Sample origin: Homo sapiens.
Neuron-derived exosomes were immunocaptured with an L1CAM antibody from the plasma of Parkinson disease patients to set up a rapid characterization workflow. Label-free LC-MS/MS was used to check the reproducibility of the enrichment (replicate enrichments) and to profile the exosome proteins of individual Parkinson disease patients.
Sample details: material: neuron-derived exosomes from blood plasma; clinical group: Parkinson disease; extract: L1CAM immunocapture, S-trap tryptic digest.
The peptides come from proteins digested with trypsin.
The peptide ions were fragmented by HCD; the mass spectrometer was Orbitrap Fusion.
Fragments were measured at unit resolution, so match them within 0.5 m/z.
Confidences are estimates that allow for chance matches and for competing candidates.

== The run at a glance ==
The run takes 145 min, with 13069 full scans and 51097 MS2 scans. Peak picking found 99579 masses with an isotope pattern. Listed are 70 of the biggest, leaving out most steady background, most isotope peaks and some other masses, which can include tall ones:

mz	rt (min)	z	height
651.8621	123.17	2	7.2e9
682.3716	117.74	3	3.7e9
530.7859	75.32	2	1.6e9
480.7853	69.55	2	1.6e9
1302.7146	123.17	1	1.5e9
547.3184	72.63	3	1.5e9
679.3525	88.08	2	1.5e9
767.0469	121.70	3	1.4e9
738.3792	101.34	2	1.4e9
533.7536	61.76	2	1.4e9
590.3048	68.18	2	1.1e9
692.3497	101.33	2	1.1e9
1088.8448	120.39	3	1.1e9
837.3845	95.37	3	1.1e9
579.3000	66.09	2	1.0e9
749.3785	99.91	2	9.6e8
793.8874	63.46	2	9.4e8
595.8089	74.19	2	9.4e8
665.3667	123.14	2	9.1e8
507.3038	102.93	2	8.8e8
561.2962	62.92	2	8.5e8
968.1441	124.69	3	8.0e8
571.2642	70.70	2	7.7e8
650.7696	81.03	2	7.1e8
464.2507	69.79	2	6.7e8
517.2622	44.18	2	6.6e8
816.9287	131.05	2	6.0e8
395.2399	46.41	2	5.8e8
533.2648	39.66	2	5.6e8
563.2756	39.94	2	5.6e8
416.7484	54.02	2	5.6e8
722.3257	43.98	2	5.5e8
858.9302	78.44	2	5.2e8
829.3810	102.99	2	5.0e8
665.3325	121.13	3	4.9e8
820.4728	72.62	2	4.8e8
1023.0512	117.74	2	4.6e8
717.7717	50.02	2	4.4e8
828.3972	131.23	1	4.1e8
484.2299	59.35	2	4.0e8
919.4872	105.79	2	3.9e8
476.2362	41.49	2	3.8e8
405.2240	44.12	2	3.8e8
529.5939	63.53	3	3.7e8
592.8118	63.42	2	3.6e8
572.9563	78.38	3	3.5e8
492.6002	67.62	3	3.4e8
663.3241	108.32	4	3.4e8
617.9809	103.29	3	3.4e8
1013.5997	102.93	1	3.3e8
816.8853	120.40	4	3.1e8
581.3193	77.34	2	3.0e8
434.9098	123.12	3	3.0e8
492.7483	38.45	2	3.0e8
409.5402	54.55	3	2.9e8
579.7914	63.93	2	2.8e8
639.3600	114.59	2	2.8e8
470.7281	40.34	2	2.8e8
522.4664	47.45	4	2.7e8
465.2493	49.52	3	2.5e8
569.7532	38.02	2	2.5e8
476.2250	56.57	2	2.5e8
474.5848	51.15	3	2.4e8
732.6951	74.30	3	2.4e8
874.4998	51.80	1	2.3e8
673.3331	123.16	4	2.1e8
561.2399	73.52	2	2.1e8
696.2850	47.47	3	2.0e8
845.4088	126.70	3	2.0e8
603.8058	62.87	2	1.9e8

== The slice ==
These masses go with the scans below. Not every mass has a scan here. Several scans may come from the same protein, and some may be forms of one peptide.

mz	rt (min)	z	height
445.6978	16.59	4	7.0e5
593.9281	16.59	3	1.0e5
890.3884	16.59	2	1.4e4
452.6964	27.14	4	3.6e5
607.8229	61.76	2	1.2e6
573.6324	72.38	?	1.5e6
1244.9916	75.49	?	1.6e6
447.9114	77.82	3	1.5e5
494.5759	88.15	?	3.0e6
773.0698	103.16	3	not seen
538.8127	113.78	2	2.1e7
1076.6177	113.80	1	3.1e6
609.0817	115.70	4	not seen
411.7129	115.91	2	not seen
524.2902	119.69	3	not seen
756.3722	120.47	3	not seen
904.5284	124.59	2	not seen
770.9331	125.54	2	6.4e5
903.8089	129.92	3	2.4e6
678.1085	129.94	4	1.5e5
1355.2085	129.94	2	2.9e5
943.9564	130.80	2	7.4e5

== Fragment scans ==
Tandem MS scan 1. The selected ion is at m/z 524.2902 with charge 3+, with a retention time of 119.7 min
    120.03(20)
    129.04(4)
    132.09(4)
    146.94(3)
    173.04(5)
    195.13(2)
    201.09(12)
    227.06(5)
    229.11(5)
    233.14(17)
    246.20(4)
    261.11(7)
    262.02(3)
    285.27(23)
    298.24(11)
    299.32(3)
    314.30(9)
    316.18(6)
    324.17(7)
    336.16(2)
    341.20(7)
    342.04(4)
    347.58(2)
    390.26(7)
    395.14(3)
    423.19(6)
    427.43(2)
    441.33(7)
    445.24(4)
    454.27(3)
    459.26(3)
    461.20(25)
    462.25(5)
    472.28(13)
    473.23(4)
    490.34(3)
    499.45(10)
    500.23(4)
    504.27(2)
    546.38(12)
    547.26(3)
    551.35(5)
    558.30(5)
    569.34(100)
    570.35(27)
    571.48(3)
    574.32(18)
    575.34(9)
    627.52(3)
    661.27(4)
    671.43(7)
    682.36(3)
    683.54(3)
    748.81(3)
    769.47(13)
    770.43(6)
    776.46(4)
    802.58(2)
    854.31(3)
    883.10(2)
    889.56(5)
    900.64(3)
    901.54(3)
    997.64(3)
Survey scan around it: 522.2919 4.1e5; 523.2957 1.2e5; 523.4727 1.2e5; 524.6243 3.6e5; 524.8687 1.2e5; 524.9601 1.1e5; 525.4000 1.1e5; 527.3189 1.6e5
Leading candidate: FLEAIPMSIPPEVK
Conf.: very strong
Competing matches: nothing close
Annotation: y2 = 246.20; y4 = 472.28; y5 = 569.34; y5++ = 285.27; y6 = 682.36; y7 = 769.47; y8 = 900.64; y9 = 997.64; y9++ = 499.45; b2 = 261.11; b3 = 390.26; b4 = 461.20; b5 = 574.32; b6 = 671.43; b8 = 889.56; b8++ = 445.24; y2-NH3 = 229.11; y4-H2O = 454.27; y5-H2O = 551.35; a2 = 233.14; a5 = 546.38; F immonium = 120.03; b4 iso1 = 462.25; y4 iso1 = 473.23; y5 iso1 = 570.35; b5 iso1 = 575.34; y7 iso1 = 770.43

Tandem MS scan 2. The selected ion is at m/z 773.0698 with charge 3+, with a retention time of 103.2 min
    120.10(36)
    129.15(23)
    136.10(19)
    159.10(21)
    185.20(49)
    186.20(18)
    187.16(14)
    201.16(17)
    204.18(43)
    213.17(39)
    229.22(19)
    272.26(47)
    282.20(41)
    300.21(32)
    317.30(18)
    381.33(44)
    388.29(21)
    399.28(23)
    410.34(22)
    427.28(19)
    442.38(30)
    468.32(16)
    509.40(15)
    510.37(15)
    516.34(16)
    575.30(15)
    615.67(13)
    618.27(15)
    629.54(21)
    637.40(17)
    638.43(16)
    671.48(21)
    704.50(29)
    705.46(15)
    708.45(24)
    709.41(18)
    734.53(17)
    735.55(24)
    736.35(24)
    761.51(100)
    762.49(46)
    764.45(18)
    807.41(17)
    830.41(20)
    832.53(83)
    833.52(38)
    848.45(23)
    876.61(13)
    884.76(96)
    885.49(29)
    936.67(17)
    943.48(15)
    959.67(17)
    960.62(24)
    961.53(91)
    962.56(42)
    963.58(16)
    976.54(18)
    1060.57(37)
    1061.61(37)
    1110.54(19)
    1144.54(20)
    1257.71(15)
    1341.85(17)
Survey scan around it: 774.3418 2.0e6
Leading candidate: VLSVC(+47.98)PSNKPAIVEAGGMQALGK
Conf.: strong
Competing matches: nothing close
Annotation: y2 = 204.18; y3 = 317.30; y4 = 388.29; y5 = 516.34; y7 = 704.50; y8 = 761.51; y9 = 832.53; y10 = 961.53; y11 = 1060.57; y14 = 1341.85; y14++ = 671.48; y15++ = 735.55; y18++ = 884.76; b2 = 213.17; b3 = 300.21; b4 = 399.28; b8 = 848.45; b9 = 976.54; b11 = 1144.54; b12 = 1257.71; b12++ = 629.54; b16++ = 807.41; y1-H2O = 129.15; y10-H2O = 943.48; b3-H2O = 282.20; b8-H2O = 830.41; a2 = 185.20; a3 = 272.26; b4-H2O or y8++ = 381.33; y7 iso1 = 705.46; y8 iso1 = 762.49; y9 iso1 = 833.52; y10 iso1 = 962.56

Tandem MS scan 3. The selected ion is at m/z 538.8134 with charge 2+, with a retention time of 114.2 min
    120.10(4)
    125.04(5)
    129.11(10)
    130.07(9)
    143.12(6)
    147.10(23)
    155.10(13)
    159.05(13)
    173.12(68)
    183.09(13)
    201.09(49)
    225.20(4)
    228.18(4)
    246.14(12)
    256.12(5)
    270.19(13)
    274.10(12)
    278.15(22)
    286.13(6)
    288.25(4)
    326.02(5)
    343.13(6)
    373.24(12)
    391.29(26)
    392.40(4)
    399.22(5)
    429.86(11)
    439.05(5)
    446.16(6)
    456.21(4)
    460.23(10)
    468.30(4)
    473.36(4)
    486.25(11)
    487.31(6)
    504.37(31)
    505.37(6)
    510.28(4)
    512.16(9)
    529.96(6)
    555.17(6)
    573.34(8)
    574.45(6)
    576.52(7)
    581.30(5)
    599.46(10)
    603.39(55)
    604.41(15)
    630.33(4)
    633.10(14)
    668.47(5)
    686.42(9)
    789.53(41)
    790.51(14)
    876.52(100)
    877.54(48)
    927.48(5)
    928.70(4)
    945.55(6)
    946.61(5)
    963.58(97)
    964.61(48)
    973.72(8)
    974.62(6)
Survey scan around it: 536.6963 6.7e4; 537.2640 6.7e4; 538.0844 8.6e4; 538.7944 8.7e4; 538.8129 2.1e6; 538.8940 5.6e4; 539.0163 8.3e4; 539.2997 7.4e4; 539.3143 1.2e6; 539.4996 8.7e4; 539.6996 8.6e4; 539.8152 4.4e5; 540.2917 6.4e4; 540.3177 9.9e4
Leading candidate: LSSWVLLMK
Conf.: very strong
Competing matches: nothing close
Annotation: y1 = 147.10; y2 = 278.15; y3 = 391.29; y4 = 504.37; y5 = 603.39; y6 = 789.53; y7 = 876.52; y8 = 963.58; b2 = 201.09; b3 = 288.25; b5 = 573.34; b6 = 686.42; y1-H2O = 129.11; y3-H2O = 373.24; y7-H2O++ = 429.86; y8-H2O = 945.55; b2-H2O = 183.09; b3-H2O = 270.19; b4-H2O = 456.21; b6-H2O = 668.47; a2 = 173.12; prec-H2O++ = 529.96; W immonium = 159.05; y3 iso1 = 392.40; y4 iso1 = 505.37; y5 iso1 = 604.41; y6 iso1 = 790.51; y7 iso1 = 877.54; y8 iso1 = 964.61

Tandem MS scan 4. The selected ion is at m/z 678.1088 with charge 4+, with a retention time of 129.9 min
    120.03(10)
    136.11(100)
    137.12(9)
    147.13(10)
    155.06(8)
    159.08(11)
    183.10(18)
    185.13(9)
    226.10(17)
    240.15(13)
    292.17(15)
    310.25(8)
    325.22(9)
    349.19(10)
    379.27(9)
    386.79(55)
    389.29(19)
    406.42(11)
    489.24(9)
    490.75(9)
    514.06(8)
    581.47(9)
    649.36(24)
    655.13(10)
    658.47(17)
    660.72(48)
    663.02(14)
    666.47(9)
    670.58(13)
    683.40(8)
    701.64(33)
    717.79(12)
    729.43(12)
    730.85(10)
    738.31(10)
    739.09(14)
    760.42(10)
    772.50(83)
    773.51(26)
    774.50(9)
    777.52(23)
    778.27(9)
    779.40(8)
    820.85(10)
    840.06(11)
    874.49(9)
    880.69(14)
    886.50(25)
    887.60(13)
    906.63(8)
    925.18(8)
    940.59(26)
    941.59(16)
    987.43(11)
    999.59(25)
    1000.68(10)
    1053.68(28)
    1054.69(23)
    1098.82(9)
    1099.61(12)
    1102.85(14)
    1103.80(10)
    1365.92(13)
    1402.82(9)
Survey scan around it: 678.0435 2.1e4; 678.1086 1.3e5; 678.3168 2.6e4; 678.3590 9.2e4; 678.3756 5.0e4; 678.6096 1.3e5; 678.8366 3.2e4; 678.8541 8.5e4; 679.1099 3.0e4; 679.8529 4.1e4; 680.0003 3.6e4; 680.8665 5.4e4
Leading candidate: FPQYLQYLYQGPIVLNPWDQVK
Conf.: very strong
Competing matches: nothing close
Annotation: y1 = 147.13; y4 = 489.24; y6 = 772.50; y6++ = 386.79; y7 = 886.50; y8 = 999.59; y9 = 1098.82; y11++ = 655.13; y12 = 1365.92; y12++ = 683.40; b5 = 649.36; b6 = 777.52; b7 = 940.59; b8 = 1053.68; b11++ = 701.64; b6-NH3 = 760.42; Y immonium = 136.11; W immonium = 159.08; y6 iso1 = 773.51; y7 iso1 = 887.60; b7 iso1 = 941.59; y8 iso1 = 1000.68; b8 iso1 = 1054.69

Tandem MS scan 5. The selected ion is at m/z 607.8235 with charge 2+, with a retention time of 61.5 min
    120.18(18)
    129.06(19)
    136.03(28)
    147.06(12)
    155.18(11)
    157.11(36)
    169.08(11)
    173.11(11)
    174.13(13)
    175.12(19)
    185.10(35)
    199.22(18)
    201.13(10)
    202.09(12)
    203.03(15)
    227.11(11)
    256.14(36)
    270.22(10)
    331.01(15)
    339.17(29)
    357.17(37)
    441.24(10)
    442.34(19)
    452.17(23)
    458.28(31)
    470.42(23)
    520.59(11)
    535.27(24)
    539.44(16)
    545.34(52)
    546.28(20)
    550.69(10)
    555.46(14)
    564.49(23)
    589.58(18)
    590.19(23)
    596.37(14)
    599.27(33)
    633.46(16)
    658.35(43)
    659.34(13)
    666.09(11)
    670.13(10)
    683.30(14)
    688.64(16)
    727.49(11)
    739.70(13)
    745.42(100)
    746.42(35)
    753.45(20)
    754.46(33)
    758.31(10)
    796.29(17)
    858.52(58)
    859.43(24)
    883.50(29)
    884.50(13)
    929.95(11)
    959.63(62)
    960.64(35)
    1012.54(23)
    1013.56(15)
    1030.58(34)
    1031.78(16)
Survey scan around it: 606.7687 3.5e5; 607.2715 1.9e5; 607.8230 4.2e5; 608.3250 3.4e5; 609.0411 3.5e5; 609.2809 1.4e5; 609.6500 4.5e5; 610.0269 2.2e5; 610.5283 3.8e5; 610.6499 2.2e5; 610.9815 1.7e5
Leading candidate: SPATLSLSPGER
Conf.: very strong
Competing matches: nothing close
Annotation: y1 = 175.12; y4 = 458.28; y5 = 545.34; y6 = 658.35; y7 = 745.42; y8 = 858.52; y9 = 959.63; y10 = 1030.58; y11++ = 564.49; b2 = 185.10; b3 = 256.14; b4 = 357.17; b5 = 470.42; y4-NH3 = 441.24; b4-H2O = 339.17; a2 = 157.11; a5 = 442.34; a10 = 883.50; y10-H2O or a11 = 1012.54; prec-H2O++ = 599.27; y5 iso1 = 546.28; y6 iso1 = 659.34; y7 iso1 = 746.42; y8 iso1 = 859.43; y9 iso1 = 960.64

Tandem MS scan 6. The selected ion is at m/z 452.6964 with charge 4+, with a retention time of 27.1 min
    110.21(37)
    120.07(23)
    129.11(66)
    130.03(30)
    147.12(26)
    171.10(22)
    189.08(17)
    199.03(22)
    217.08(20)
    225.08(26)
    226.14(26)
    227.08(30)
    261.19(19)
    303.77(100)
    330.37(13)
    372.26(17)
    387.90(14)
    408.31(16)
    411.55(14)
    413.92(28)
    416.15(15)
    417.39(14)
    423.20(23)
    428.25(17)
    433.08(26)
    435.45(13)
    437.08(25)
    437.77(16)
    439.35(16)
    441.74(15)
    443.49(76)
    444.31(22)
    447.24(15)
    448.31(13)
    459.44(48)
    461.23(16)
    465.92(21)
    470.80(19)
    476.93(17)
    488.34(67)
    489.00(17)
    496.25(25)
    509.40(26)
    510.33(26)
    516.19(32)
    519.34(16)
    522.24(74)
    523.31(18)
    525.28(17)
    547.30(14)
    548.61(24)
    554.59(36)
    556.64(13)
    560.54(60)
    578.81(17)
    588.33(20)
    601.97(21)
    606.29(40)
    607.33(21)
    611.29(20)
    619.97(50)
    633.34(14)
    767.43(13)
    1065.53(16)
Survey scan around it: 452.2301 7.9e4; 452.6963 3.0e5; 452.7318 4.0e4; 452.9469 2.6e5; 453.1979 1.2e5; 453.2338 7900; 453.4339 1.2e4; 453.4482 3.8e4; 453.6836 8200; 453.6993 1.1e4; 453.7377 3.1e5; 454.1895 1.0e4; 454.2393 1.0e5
Leading candidate: TDTS(+27.99)HHDQDHPTFNK
Conf.: very weak
Competing matches: TDT(+27.99)SHHDQDHPTFNK, very weak; (+27.99)-TDTSHHDQDHPTFNK, very weak
Annotation (best match): y1 = 147.12; y2 = 261.19; y3 = 408.31; y4 = 509.40; y5 = 606.29; y5++ = 303.77; y6++ = 372.26; y10++ = 619.97; y11+++ = 459.44; b2 = 217.08; b4 = 433.08; b7++ = 411.55; b9 = 1065.53; b10++ = 601.97; b14+++ = 554.59; y1-H2O = 129.11; y5-H2O = 588.33; b2-H2O = 199.03; a2 = 189.08; H immonium = 110.21; F immonium = 120.07; y5 iso1 = 607.33

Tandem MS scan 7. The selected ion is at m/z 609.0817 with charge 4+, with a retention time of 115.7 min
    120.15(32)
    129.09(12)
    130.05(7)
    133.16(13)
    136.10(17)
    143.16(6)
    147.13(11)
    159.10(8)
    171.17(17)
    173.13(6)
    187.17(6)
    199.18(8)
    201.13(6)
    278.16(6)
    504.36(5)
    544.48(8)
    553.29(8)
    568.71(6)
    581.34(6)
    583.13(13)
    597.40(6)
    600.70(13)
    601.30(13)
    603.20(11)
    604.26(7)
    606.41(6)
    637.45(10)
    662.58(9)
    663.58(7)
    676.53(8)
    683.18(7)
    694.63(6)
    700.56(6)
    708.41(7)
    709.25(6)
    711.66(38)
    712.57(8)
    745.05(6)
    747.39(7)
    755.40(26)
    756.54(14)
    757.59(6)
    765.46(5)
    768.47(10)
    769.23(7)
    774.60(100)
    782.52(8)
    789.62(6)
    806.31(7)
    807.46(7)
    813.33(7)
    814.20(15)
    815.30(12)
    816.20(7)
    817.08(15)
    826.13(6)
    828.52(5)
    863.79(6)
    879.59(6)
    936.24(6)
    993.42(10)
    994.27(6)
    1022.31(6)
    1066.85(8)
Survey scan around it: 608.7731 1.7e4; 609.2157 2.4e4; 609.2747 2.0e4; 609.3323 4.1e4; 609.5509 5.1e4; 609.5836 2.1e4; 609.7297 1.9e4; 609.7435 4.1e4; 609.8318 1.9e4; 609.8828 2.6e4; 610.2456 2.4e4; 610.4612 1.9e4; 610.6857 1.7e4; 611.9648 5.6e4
Against scan 3, this peptide measures about 1356.69 Da heavier. The peaks in common include that scan's y1, y2, y4 and y6.
Leading candidate: LGMFNIQHC(+57.02)KKLSSWVLLMK
Conf.: very strong
Competing matches: nothing close
Annotation: y1 = 147.13; y2 = 278.16; y4 = 504.36; y6 = 789.62; y14++ = 879.59; y15++ = 936.24; y16++ = 993.42; y16+++ = 662.58; y17++ = 1066.85; y17+++ = 711.66; y18+++ = 755.40; b2 = 171.17; b6 = 676.53; b17++ = 1022.31; y1-H2O = 129.09; b14-H2O++ = 814.20; a2 = 143.16; y10++ or y5 = 603.20; F immonium = 120.15; W immonium = 159.10

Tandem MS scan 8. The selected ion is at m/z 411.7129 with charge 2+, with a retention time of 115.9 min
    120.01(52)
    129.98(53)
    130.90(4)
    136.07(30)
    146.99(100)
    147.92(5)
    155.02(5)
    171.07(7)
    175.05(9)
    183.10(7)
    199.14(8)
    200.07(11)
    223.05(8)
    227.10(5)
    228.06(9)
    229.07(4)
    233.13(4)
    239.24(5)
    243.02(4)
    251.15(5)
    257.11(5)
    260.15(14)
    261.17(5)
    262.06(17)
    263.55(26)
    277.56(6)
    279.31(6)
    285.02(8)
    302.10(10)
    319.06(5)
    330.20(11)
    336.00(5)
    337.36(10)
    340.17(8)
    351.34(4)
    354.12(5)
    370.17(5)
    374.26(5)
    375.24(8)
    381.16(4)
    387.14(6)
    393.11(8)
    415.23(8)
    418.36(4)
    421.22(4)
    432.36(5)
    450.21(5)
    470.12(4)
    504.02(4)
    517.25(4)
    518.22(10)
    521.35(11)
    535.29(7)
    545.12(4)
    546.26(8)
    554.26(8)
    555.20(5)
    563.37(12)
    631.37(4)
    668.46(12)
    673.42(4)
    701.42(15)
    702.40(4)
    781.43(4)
Leading candidate: LGMFNIQ
Conf.: very strong
Competing matches: nothing close
Annotation: y1 = 146.99; y2 = 260.15; y3 = 374.26; y4 = 521.35; b2 = 171.07; b3 = 302.10; b5 = 563.37; y1-NH3 = 129.98; b5-NH3 = 546.26; F immonium = 120.01

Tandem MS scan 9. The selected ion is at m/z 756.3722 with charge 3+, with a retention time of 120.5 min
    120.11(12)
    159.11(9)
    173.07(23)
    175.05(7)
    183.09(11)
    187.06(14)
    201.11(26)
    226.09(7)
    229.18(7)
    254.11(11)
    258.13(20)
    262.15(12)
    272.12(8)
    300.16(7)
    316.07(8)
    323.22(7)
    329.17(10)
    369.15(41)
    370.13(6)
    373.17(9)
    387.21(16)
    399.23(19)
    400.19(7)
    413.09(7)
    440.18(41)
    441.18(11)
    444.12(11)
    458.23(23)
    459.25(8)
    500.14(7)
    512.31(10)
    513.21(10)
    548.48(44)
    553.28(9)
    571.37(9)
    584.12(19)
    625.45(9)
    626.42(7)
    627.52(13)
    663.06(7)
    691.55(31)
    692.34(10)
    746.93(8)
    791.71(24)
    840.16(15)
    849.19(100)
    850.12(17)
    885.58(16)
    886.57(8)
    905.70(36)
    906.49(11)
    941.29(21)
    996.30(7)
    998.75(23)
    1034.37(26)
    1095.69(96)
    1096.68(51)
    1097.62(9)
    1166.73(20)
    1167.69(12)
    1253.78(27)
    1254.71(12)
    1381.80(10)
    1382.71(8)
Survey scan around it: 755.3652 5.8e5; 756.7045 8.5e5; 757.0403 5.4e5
Leading candidate: EAADAIDAEGASAPLMELLHSR
Conf.: very strong
Competing matches: nothing close
Annotation: y1 = 175.05; y2 = 262.15; y3 = 399.23; y4 = 512.31; y5 = 625.45; y7 = 885.58; y8++ = 500.14; y9 = 1095.69; y9++ = 548.48; y10 = 1166.73; y10++ = 584.12; y11 = 1253.78; y11++ = 627.52; y12++ = 663.06; y13 = 1381.80; y13++ = 691.55; y15++ = 791.71; y16++ = 849.19; y17++ = 905.70; y18++ = 941.29; y20++ = 1034.37; b2 = 201.11; b3 = 272.12; b4 = 387.21; b5 = 458.23; b6 = 571.37; y14-H2O++ = 746.93; y16-H2O++ = 840.16; b2-H2O = 183.09; b3-H2O = 254.11; b4-H2O = 369.15; b5-H2O = 440.18; b6-H2O = 553.28; y19++ or y8 = 998.75; b4-H2O iso1 = 370.13; y3 iso1 = 400.19; b5-H2O iso1 = 441.18; b5 iso1 = 459.25; y7 iso1 = 886.57; y9 iso1 = 1096.68; y10 iso1 = 1167.69; y11 iso1 = 1254.71

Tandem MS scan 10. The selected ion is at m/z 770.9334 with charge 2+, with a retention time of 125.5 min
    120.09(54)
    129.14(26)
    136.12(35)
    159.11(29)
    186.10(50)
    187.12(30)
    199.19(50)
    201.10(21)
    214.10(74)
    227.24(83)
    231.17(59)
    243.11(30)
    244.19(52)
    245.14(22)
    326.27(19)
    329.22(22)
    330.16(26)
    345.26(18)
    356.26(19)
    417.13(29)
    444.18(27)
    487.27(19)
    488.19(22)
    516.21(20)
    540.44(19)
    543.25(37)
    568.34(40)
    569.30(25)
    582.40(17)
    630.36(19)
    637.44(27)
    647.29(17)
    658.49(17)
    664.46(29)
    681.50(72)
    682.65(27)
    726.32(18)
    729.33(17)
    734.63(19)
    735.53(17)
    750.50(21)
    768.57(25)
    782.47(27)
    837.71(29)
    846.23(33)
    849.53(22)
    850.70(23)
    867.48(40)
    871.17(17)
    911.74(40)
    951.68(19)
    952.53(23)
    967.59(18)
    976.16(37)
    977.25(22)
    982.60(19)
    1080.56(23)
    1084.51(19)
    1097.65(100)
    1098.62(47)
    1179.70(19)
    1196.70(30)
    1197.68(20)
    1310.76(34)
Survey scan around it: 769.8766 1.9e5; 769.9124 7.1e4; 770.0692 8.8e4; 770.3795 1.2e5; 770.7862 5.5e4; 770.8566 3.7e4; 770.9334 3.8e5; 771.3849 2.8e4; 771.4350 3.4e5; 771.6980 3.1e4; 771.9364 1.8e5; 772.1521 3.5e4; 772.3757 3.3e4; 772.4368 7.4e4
Leading candidate: ILVNQLSVDDVNVL
Conf.: very strong
Competing matches: nothing close
Annotation: y2 = 231.17; y3 = 345.26; b2 = 227.24; b3 = 326.27; b5 = 568.34; b6 = 681.50; b7 = 768.57; b8 = 867.48; b9 = 982.60; b10 = 1097.65; b11 = 1196.70; b12 = 1310.76; b6-NH3 = 664.46; b7-H2O = 750.50; b8-H2O = 849.53; b10-NH3 = 1080.56; b11-NH3 = 1179.70; a2 = 199.19; a5 = 540.44; b6 iso1 = 682.65; b10 iso1 = 1098.62

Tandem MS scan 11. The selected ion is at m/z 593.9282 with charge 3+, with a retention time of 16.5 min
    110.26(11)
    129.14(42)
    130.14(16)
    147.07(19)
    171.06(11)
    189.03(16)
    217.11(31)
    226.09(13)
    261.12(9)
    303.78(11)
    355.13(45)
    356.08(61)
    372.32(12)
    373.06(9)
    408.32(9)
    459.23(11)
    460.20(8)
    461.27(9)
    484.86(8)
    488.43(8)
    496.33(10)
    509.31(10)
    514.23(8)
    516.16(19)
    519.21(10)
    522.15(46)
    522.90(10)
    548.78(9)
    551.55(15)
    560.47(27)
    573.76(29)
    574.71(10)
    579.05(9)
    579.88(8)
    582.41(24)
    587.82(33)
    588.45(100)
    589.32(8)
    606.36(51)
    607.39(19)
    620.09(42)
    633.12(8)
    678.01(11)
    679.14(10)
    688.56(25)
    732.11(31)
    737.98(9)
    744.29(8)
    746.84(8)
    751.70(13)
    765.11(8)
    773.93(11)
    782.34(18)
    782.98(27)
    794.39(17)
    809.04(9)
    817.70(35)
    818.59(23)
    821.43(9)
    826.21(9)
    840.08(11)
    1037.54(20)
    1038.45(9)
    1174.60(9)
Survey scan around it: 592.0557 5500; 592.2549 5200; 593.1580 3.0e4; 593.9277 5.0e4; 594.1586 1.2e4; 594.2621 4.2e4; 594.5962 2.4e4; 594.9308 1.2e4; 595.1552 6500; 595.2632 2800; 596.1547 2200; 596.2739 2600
Leading candidate: TDTSHHDQDHPTFNK
Conf.: very strong
Competing matches: nothing close
Annotation: y1 = 147.07; y2 = 261.12; y3 = 408.32; y4 = 509.31; y5 = 606.36; y5++ = 303.78; y6++ = 372.32; y9++ = 551.55; y10++ = 620.09; y11++ = 688.56; y12++ = 732.11; y12+++ = 488.43; y13++ = 782.34; y13+++ = 522.15; y14++ = 840.08; y14+++ = 560.47; b2 = 217.11; b7 = 794.39; b9 = 1037.54; b9++ = 519.21; b10 = 1174.60; b10++ = 587.82; b14++ = 817.70; y1-H2O = 129.14; b12-H2O++ = 678.01; a2 = 189.03; a5 = 514.23; H immonium = 110.26; y5 iso1 = 607.39; b9 iso1 = 1038.45

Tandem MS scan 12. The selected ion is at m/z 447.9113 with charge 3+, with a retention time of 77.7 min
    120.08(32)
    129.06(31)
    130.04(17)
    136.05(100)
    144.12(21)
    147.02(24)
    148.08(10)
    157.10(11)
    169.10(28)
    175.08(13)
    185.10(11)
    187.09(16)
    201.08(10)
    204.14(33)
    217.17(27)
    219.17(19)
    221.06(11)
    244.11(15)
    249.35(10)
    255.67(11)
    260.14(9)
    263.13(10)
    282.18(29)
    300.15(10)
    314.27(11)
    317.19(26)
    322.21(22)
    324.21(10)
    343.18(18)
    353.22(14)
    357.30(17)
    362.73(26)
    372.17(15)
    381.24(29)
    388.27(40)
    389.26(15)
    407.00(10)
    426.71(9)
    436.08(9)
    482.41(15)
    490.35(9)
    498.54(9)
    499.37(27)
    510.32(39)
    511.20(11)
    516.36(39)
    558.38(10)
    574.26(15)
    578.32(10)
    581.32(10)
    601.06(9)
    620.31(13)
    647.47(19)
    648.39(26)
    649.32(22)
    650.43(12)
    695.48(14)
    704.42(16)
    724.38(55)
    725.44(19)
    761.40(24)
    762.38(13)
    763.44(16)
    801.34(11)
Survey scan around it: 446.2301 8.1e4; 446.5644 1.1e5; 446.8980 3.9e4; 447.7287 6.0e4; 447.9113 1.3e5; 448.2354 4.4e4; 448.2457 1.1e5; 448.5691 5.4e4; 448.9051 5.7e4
Relative to scan 2, this peptide measures about 975.48 Da lighter. The peaks in common include that scan's y2, y3, y4, y5, y7 and y8. Moved by the same mass: scan 2's b11 to 169.10 (b2 here), b12 to 282.18 (b3 here).
Leading candidate: PAIVEAGGMQALGK
Conf.: very strong
Competing matches: nothing close
Annotation: y1 = 147.02; y2 = 204.14; y3 = 317.19; y4 = 388.27; y5 = 516.36; y6 = 647.47; y7 = 704.42; y8 = 761.40; b2 = 169.10; b3 = 282.18; b5 = 510.32; b6 = 581.32; y1-H2O = 129.06; y2-NH3 = 187.09; y3-NH3 = 300.15; b7-H2O = 620.31; b4 or y8++ = 381.24; y4 iso1 = 389.26; b5 iso1 = 511.20; y8 iso1 = 762.38

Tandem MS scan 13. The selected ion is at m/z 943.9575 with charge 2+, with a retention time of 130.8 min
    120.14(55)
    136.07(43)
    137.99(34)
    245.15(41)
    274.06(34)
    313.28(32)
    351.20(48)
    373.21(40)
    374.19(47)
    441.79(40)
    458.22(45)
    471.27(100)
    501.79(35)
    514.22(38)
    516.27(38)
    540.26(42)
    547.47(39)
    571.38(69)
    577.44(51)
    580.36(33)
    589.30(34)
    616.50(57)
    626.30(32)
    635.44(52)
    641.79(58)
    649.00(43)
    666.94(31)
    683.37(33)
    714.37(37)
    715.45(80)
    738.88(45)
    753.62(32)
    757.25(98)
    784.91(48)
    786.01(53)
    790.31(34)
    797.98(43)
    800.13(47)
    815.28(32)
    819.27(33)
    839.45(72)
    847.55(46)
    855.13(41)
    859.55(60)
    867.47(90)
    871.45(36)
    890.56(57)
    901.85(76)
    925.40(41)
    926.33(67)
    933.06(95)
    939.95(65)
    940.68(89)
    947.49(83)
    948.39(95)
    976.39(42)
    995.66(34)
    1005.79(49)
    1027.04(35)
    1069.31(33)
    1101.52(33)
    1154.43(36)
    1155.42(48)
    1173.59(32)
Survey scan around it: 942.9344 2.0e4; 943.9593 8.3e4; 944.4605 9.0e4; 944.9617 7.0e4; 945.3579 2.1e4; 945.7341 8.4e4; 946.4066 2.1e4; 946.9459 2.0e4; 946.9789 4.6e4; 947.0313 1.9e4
Compared with scan 9, this peptide measures about 380.19 Da lighter. Shared peaks include scan 9's b5 and b6. Moved by the same mass: that scan's y5 to 245.15 (y2 here), y9 to 715.45 (y6 here).
Leading candidate: EAADAIDAEGASAPLMELL
Conf.: moderate
Competing matches: nothing close
Annotation: y2 = 245.15; y3 = 374.19; y6 = 715.45; b5 = 458.22; b6 = 571.38; b8 = 757.25; b12 = 1101.52

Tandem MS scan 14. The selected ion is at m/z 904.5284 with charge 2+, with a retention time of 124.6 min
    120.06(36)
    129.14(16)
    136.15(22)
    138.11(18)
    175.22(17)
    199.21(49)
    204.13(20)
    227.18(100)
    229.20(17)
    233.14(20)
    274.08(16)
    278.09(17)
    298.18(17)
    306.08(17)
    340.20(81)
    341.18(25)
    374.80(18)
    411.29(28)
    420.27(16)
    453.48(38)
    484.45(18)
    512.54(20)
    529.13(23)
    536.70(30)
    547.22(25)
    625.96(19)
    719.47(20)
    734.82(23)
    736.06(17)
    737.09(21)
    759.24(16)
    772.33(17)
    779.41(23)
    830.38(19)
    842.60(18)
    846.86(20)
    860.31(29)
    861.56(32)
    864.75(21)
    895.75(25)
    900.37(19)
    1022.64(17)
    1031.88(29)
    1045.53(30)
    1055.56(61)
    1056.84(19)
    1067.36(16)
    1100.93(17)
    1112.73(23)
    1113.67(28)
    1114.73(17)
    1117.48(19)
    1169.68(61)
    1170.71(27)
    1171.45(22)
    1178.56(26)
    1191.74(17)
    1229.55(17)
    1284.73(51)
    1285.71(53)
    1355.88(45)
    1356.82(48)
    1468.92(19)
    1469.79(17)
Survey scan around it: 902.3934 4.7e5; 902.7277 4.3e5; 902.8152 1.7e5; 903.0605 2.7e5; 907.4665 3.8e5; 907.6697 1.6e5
Leading candidate: LIILAN(+0.98)GGPQALVQIMR
Conf.: very strong
Competing matches: nothing close
Annotation: y1 = 175.22; y2 = 306.08; y4 = 547.22; y6 = 759.24; y7 = 830.38; y9 = 1055.56; y10 = 1112.73; y11 = 1169.68; y12 = 1284.73; y13 = 1355.88; y14 = 1468.92; y14++ = 734.82; b2 = 227.18; b3 = 340.20; b4 = 453.48; a2 = 199.21; prec-H2O++ = 895.75; y11 iso1 = 1170.71; y14 iso1 = 1469.79

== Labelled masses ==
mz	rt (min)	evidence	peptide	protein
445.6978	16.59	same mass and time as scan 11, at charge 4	TDTSHHDQDHPTFNK	SERPINA1
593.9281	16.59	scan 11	TDTSHHDQDHPTFNK	SERPINA1
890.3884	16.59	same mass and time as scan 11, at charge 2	TDTSHHDQDHPTFNK	SERPINA1
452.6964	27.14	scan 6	TDTS(+27.99)HHDQDHPTFNK (only a guess)	SERPINA1, if the peptide is right
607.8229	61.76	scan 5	SPATLSLSPGER	IGKV3D-20 (or a close relative)
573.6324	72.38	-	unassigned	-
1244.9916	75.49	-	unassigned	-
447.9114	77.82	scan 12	PAIVEAGGMQALGK	JUP
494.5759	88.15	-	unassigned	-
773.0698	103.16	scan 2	VLSVC(+47.98)PSNKPAIVEAGGMQALGK	JUP
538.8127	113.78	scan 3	LSSWVLLMK	SERPINA1
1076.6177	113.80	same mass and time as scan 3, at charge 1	LSSWVLLMK	SERPINA1
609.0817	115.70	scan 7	LGMFNIQHC(+57.02)KKLSSWVLLMK	SERPINA1
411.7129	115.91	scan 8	LGMFNIQ	SERPINA1
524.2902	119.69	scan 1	FLEAIPMSIPPEVK	SERPINA1
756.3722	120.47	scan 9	EAADAIDAEGASAPLMELLHSR	JUP
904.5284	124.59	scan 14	LIILAN(+0.98)GGPQALVQIMR	JUP
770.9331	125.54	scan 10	ILVNQLSVDDVNVL	JUP
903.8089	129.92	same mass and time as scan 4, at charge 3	FPQYLQYLYQGPIVLNPWDQVK	CSN1S2 of Bos taurus, a contaminant
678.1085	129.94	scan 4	FPQYLQYLYQGPIVLNPWDQVK	CSN1S2 of Bos taurus, a contaminant
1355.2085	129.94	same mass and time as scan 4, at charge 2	FPQYLQYLYQGPIVLNPWDQVK	CSN1S2 of Bos taurus, a contaminant
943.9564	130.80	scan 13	EAADAIDAEGASAPLMELL (uncertain)	JUP, if the peptide is right

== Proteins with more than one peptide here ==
- Scans 1, 3, 7, 8 and 11: 5 peptides of Alpha-1-antitrypsin (SERPINA1, P01009). These scans cover residues 35-49, 248-267 and 376-389 of its 418 residues. Scan 6 may belong here too.
- Scans 2, 9, 10, 12 and 14: 5 peptides of Junction plakoglobin (JUP, P14923). These scans cover residues 304-320, 337-359, 395-408 and 616-637 of its 745 residues. Scan 13 may belong here too.